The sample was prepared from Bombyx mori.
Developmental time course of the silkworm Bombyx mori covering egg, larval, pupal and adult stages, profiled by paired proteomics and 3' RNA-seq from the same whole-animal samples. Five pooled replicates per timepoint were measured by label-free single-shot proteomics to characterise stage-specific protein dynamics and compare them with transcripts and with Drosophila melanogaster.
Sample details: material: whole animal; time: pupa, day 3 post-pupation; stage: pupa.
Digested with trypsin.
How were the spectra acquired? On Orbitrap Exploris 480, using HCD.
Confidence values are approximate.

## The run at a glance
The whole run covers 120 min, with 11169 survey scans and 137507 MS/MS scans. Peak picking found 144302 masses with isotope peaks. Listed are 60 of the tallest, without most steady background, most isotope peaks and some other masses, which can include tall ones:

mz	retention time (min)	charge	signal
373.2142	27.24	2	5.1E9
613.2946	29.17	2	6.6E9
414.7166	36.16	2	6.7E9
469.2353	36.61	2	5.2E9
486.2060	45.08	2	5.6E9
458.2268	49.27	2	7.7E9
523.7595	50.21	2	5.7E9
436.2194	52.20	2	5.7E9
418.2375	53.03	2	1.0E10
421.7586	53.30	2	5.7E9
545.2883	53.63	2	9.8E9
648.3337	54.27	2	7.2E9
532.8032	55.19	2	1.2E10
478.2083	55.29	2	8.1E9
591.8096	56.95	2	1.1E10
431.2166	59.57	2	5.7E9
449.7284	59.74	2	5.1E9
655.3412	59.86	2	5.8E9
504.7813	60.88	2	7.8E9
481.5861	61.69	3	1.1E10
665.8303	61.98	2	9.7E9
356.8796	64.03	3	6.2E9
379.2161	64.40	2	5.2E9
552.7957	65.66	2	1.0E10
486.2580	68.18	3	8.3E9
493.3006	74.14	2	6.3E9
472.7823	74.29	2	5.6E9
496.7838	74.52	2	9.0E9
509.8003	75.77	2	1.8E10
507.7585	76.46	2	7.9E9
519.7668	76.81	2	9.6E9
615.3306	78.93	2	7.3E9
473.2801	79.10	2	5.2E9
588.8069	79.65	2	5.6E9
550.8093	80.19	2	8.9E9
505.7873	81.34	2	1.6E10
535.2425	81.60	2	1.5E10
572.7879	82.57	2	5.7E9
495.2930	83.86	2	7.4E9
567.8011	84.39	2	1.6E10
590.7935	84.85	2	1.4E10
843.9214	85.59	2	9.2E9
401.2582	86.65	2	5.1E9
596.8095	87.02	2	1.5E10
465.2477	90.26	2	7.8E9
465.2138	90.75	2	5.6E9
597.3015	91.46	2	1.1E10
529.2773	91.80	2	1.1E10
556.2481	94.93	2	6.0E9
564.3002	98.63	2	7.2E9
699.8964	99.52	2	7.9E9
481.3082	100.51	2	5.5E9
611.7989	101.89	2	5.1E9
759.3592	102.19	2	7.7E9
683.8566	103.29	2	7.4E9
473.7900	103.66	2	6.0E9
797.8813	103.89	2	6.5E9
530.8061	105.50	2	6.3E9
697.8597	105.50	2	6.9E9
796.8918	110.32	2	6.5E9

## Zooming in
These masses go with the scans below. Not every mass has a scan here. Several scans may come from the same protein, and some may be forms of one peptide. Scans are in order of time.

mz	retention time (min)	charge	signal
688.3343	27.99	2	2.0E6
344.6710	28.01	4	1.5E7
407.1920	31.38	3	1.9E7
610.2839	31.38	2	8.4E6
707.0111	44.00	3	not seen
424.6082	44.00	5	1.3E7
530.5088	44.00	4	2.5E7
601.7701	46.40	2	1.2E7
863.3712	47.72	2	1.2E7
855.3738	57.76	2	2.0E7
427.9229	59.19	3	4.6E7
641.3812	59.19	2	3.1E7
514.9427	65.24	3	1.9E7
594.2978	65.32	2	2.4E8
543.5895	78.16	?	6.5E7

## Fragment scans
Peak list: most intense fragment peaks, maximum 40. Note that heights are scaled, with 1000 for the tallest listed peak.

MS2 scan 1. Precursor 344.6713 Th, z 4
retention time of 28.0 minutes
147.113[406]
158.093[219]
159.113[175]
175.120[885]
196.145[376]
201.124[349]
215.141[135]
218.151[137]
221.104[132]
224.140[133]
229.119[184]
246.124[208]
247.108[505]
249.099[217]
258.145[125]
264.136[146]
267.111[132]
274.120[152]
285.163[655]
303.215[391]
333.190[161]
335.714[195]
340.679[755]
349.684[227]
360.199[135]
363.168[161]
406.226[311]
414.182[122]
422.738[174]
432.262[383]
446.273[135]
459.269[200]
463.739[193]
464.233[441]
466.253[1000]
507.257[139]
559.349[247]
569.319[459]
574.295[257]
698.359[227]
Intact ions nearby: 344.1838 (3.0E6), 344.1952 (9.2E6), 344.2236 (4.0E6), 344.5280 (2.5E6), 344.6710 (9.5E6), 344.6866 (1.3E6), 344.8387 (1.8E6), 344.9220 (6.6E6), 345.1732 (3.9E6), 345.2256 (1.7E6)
Peak identities: 175.120: y1; 303.215: y2; 432.262: y3; 569.319: y4; 285.163: y4²⁺; 698.359: y5; 349.684: y5²⁺; 406.226: y6²⁺; 463.739: y7²⁺; 507.257: y8²⁺; 363.168: b3; 158.093: y1-NH3; 340.679: y5-H2O²⁺; 274.120: b2-H2O; 264.136: a2; 201.124: internal DL-CO; 229.119: internal DL; 249.099: internal EH-H2O; 258.145: internal EK; 267.111: internal EH
Sequence: QYASDLEHEKR - 99%

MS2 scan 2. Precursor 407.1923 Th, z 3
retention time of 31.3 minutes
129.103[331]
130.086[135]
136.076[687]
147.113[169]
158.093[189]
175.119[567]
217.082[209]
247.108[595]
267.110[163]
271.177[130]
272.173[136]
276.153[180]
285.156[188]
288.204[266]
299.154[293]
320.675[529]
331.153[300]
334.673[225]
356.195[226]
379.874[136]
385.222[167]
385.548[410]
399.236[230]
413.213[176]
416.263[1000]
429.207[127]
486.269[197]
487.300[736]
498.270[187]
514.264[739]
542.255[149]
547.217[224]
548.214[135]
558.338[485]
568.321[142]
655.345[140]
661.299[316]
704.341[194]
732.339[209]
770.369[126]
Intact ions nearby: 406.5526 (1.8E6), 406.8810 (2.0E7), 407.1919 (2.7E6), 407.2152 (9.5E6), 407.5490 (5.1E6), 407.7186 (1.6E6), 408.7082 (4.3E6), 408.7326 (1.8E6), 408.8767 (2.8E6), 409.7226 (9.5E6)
Against scan 1, the neutral mass is about 156.10 Da lighter. Moved by the same mass, divided by the ion's charge: that scan's y2 to 147.113 (y1 here), y3 to 276.153 (y2 here), y4 to 413.213 (y3 here), y5 to 542.255 (y4 here), y8²⁺ to 429.207 (y7²⁺ here).
Peak identities: 147.113: y1; 276.153: y2; 413.213: y3; 542.255: y4; 655.345: y5; 770.369: y6; 429.207: y7²⁺; 129.103: y1-H2O; 130.086: y1-NH3; 547.217: b5-H2O; 136.076: imm. Y
Sequence: QYASDLEHEK - 99%
Another precursor seems to contribute: LRDEM(ox)AAQLR, charge 3, m/z 406.88; its peaks: 175.119: y1; 288.204: y2; 385.222: b3; 416.263: y3; 487.300: y4; 514.264: b4; 558.338: y5; 661.299: b5; 732.339: b6

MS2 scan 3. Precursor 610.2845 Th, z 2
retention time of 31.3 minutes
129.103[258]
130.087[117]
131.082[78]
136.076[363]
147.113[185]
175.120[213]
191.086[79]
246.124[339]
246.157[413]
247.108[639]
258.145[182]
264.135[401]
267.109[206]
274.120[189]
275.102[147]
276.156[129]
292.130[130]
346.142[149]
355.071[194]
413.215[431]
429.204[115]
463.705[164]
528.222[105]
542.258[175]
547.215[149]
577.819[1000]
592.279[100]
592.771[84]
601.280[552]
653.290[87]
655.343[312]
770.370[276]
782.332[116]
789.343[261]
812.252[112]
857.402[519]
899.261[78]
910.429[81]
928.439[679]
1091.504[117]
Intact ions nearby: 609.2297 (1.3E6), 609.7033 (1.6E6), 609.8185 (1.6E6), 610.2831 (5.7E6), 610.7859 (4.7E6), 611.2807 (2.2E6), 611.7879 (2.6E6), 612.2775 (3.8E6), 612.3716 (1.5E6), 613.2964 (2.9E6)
The same neutral mass as scan 2, in a different charge state and at about the same time. Recurring here: scan 2's y1, y2, y3, y4, y5, y6 and y7²⁺.
Peak identities: 147.113: y1; 276.156: y2; 413.215: y3; 542.258: y4; 655.343: y5; 770.370: y6; 857.402: y7; 429.204: y7²⁺; 928.439: y8; 1091.504: y9; 292.130: b2; 129.103: y1-H2O; 130.087: y1-NH3; 258.145: y2-H2O; 910.429: y8-H2O; 274.120: b2-H2O; 275.102: b2-NH3; 346.142: b3-NH3; 547.215: b5-H2O; 789.343: b7-H2O; 463.705: b8-H2O²⁺; 528.222: b9-H2O²⁺; 264.135: a2; 601.280: parent-H2O²⁺; 267.109: internal EH; 136.076: imm. Y
Sequence: QYASDLEHEK - 99%

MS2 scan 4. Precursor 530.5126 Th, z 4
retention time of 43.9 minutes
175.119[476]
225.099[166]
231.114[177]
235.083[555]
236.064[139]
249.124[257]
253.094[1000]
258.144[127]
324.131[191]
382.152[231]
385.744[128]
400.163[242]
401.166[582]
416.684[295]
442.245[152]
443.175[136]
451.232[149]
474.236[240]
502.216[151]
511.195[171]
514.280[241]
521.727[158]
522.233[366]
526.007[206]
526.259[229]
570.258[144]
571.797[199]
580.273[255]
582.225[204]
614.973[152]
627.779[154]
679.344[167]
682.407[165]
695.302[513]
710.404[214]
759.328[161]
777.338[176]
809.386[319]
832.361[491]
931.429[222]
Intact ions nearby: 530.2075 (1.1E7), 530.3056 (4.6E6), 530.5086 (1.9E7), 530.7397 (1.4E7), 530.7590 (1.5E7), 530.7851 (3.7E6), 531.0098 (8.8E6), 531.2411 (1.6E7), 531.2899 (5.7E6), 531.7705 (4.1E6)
Peak identities: 175.119: y1; 451.232: y3; 580.273: y4; 695.302: y5; 832.361: y6; 416.684: y6²⁺; 931.429: y7; 627.779: y10²⁺; 614.973: y15³⁺; 514.280: b4-H2O; 710.404: b6-H2O; 249.124: a2; 526.007: parent-H2O⁴⁺; 324.131: internal HDA; 526.259: parent-H2O⁴⁺ isotope
Sequence: EFVRPVHDAHVHDEFER - 90%

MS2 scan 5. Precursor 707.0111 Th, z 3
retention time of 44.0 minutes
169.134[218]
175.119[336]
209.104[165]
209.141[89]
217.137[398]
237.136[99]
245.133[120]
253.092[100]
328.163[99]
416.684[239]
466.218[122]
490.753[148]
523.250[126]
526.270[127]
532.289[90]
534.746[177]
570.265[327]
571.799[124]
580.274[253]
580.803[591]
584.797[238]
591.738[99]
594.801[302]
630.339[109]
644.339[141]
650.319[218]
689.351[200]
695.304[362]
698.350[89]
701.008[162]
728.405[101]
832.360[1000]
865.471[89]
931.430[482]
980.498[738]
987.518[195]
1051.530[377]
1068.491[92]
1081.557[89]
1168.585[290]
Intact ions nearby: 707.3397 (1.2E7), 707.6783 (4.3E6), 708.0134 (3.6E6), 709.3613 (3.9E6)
The same neutral mass as scan 4, in a different charge state and at about the same time. The peaks in common include scan 4's y1, y4, y5, y6, y6²⁺ and y7.
Peak identities: 175.119: y1; 580.274: y4; 695.304: y5; 832.360: y6; 416.684: y6²⁺; 931.430: y7; 466.218: y7²⁺; 1068.491: y8; 534.746: y8²⁺; 570.265: y9²⁺; 532.289: b4; 728.405: b6; 865.471: b7; 980.498: b8; 490.753: b8²⁺; 1051.530: b9; 526.270: b9²⁺; 594.801: b10²⁺; 644.339: b11²⁺; 701.008: parent-H2O³⁺; 209.104: internal AH; 209.141: internal VH-CO; 237.136: internal VH; 253.092: internal HD
Sequence: EFVRPVHDAHVHDEFER - 99%

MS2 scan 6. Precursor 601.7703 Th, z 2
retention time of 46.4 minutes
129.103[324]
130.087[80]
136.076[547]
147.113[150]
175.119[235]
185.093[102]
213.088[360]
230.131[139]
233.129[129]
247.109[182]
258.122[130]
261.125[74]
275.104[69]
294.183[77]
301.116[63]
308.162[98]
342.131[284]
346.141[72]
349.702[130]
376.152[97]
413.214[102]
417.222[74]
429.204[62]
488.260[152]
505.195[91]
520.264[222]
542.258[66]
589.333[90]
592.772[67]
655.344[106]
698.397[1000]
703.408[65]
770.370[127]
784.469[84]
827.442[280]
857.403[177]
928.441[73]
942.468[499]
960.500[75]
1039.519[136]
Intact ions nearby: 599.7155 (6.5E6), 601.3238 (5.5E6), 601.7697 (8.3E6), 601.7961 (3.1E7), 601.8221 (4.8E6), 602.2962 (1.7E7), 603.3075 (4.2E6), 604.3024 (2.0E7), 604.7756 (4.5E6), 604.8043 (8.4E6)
Relative to scan 3, the neutral mass is about 17.03 Da lighter. Recurring here: that scan's y1, y3, y4, y5, y6, y7, y7²⁺ and y8. Shifted by that mass: that scan's b2 to 275.104.
Peak identities: 147.113: y1; 413.214: y3; 542.258: y4; 655.344: y5; 770.370: y6; 857.403: y7; 429.204: y7²⁺; 928.441: y8; 275.104: b2; 346.141: b3; 129.103: y1-H2O; 130.087: y1-NH3; 247.109: a2; 592.772: parent-H2O²⁺; 136.076: imm. Y
Sequence: (pyro)-QYASDLEHEK - 99%

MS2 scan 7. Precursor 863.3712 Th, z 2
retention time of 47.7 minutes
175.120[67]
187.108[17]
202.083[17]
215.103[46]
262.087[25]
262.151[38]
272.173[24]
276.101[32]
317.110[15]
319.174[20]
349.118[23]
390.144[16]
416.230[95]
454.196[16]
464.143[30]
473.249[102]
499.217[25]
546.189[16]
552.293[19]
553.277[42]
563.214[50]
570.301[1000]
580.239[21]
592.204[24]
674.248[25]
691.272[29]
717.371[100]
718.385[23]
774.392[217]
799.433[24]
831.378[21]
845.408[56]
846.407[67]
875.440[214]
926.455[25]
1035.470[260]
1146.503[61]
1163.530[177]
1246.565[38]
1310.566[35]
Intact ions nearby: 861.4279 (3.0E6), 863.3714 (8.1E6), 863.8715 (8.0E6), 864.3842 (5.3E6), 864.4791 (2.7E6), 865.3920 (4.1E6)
Peak identities: 175.120: y1; 262.151: y2; 319.174: y3; 416.230: y4; 473.249: y5; 570.301: y6; 717.371: y7; 774.392: y8; 875.440: y9; 1035.470: y10; 1163.530: y11; 1310.566: y12; 215.103: b2; 563.214: b5; 691.272: b6; 552.293: y6-H2O; 553.277: y6-NH3; 1146.503: y11-NH3; 1246.565: y12-CH4SO; 499.217: b5-CH4SO; 546.189: b5-NH3; 674.248: b6-NH3; 187.108: a2; 831.378: parent-CH4SO²⁺; 202.083: internal SN; 262.087: internal NM(ox); 276.101: internal M(ox)Q; 317.110: internal DSN; 349.118: internal SNM(ox); 390.144: internal NM(ox)Q; 464.143: internal DSNM(ox)
Sequence: VDSNM(ox)QC(cam)TGFPGPGSR - 99%

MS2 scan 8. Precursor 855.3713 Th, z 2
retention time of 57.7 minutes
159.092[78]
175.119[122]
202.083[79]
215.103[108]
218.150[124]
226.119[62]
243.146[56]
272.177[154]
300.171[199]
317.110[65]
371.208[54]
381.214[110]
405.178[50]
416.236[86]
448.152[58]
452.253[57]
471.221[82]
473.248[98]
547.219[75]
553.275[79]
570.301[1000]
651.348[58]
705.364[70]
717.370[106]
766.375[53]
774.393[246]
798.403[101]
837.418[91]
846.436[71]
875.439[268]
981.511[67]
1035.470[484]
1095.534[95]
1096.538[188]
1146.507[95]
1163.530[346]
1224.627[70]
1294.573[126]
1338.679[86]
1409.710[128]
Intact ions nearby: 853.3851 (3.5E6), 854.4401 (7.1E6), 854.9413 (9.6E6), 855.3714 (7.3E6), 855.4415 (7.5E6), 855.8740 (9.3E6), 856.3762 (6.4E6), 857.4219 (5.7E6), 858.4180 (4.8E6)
Relative to scan 7, this peptide measures about 16.00 Da lighter. Recurring here: that scan's y1, y5, y6, y7, y8, y9, y10 and y11. Shifted by that mass: scan 7's b5 to 547.219, y12 to 1294.573.
Peak identities: 175.119: y1; 473.248: y5; 570.301: y6; 717.370: y7; 774.393: y8; 875.439: y9; 1035.470: y10; 1163.530: y11; 1294.573: y12; 215.103: b2; 547.219: b5; 553.275: y6-NH3; 1146.507: y11-NH3; 202.083: internal SN; 317.110: internal DSN; 448.152: internal DSNM
Sequence: VDSNMQC(cam)TGFPGPGSR - 99%
Another precursor seems to contribute: IWANKDTIDQAAYAK, charge 2, m/z 854.44; its peaks: 218.150: y2; 300.171: b2; 371.208: b3; 381.214: y3; 452.253: y4; 651.348: y6; 766.375: y7; 1095.534: y10

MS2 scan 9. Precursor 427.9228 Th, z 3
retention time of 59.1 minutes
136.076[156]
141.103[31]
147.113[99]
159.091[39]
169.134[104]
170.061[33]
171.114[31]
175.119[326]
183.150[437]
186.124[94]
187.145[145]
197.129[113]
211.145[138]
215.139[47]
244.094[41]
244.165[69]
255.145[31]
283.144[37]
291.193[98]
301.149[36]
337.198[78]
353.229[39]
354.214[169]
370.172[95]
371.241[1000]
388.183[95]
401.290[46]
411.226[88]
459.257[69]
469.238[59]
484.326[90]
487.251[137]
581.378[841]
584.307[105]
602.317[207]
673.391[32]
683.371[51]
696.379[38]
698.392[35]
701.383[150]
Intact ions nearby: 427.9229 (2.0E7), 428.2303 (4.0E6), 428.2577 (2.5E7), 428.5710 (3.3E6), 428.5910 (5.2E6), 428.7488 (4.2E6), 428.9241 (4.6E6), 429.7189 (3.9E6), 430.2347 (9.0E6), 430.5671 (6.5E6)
Peak identities: 175.119: y1; 371.241: y3; 186.124: y3²⁺; 484.326: y4; 581.378: y5; 291.193: y5²⁺; 215.139: b2; 602.317: b6; 701.383: b7; 353.229: y3-H2O; 354.214: y3-NH3; 197.129: b2-H2O; 584.307: b6-H2O; 683.371: b7-H2O; 187.145: a2; 673.391: a7; 183.150: internal PI-CO; 211.145: internal PI; 301.149: internal KGD; 388.183: internal KGDS
Sequence: TLKGDSVPIPVR - 99%

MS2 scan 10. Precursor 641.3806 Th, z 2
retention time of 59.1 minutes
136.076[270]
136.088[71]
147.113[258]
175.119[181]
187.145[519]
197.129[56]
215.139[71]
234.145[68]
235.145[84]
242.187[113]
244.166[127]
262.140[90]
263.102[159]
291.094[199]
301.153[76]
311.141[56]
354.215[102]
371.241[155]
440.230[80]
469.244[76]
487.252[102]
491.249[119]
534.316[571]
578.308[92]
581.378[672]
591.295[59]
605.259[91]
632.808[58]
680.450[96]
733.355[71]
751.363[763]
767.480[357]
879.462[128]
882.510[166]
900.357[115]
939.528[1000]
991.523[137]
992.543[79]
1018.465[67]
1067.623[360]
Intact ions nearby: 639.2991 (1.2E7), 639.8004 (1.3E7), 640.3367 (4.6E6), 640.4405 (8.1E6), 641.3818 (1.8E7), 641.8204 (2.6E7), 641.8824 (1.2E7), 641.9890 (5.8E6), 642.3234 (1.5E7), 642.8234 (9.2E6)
The same neutral mass as scan 9, in a different charge state and at about the same time. Recurring here: scan 9's b2, y1, y3 and y5.
Peak identities: 175.119: y1; 371.241: y3; 581.378: y5; 680.450: y6; 767.480: y7; 882.510: y8; 939.528: y9; 1067.623: y10; 534.316: y10²⁺; 215.139: b2; 354.215: y3-NH3; 197.129: b2-H2O; 187.145: a2; 242.187: internal LK; 301.153: internal KGD
Sequence: TLKGDSVPIPVR - 99%

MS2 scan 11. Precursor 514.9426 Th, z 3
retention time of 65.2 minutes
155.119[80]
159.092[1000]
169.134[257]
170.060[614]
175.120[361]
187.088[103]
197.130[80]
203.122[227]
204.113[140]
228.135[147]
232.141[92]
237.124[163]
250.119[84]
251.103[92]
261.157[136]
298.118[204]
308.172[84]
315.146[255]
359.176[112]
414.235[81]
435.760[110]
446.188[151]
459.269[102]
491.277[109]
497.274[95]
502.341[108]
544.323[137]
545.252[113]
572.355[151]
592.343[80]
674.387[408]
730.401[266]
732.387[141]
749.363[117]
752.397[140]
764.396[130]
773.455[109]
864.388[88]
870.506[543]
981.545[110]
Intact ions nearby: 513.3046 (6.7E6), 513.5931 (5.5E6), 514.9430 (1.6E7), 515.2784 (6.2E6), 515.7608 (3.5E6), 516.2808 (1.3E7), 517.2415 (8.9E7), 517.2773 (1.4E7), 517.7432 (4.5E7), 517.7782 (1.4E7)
Peak identities: 261.157: y2; 502.341: y4; 674.387: y6; 773.455: y7; 870.506: y8; 435.760: y8²⁺; 315.146: b2; 446.188: b3; 545.252: b4; 981.545: y9-NH3; 491.277: y9-NH3²⁺; 298.118: b2-NH3; 169.134: internal PV-CO; 197.130: internal PV; 228.135: internal VQ; 359.176: internal QMV; 414.235: internal GDKL; 497.274: internal PVGDK; 159.092: imm. W
Sequence: WQMVQPVGDKLNK - 99%

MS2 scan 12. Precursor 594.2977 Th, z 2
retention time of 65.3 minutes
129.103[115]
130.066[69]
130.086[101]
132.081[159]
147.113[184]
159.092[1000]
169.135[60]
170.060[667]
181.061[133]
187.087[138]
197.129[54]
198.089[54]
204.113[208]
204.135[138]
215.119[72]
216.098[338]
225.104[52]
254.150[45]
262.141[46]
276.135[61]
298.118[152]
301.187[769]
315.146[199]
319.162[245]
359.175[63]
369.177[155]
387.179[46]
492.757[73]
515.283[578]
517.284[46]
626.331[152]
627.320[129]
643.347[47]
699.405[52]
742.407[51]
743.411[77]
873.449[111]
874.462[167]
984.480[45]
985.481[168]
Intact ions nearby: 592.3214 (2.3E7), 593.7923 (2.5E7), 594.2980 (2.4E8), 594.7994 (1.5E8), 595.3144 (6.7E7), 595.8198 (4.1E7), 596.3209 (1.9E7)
Relative to scan 11, this peptide measures about 355.23 Da lighter. Shared peaks include that scan's b2. Shifted by that mass: scan 11's y4 to 147.113 (y1 here), y6 to 319.162 (y3 here), y8 to 515.283 (y5 here).
Peak identities: 147.113: y1; 262.141: y2; 319.162: y3; 515.283: y5; 643.347: y6; 742.407: y7; 873.449: y8; 315.146: b2; 129.103: y1-H2O; 130.086: y1-NH3; 984.480: y9-NH3; 298.118: b2-NH3; 254.150: internal PVG; 359.175: internal QMV; 369.177: internal PVGD; 159.092: imm. W
Sequence: WQMVQPVGDK - 99%

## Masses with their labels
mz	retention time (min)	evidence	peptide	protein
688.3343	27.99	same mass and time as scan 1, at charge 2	QYASDLEHEKR	Counting factor associated protein D (A0A8R2HQW9)
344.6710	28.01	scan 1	QYASDLEHEKR	Counting factor associated protein D (A0A8R2HQW9)
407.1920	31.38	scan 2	QYASDLEHEK	Counting factor associated protein D (A0A8R2HQW9)
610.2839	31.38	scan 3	QYASDLEHEK	Counting factor associated protein D (A0A8R2HQW9)
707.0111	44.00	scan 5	EFVRPVHDAHVHDEFER	Counting factor associated protein D (A0A8R2HQW9)
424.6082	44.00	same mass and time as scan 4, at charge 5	EFVRPVHDAHVHDEFER	Counting factor associated protein D (A0A8R2HQW9)
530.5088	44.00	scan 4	EFVRPVHDAHVHDEFER	Counting factor associated protein D (A0A8R2HQW9)
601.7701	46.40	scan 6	(pyro)-QYASDLEHEK	Counting factor associated protein D (A0A8R2HQW9)
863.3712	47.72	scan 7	VDSNM(ox)QC(cam)TGFPGPGSR	Counting factor associated protein D (A0A8R2HQW9)
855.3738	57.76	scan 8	VDSNMQC(cam)TGFPGPGSR	Counting factor associated protein D (A0A8R2HQW9)
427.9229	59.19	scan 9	TLKGDSVPIPVR	Counting factor associated protein D (A0A8R2HQW9)
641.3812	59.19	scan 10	TLKGDSVPIPVR	Counting factor associated protein D (A0A8R2HQW9)
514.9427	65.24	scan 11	WQMVQPVGDKLNK	Counting factor associated protein D (A0A8R2HQW9)
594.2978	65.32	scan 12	WQMVQPVGDK	Counting factor associated protein D (A0A8R2HQW9)
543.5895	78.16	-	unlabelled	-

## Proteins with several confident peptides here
- Scans 1, 2, 3, 4, 5, 6, 7, 8, 9, 10, 11 and 12: 7 peptides of Counting factor associated protein D (A0A8R2HQW9). These scans cover residues 156-168, 178-189, 225-240, 250-266 and 274-284 of its 570 residues.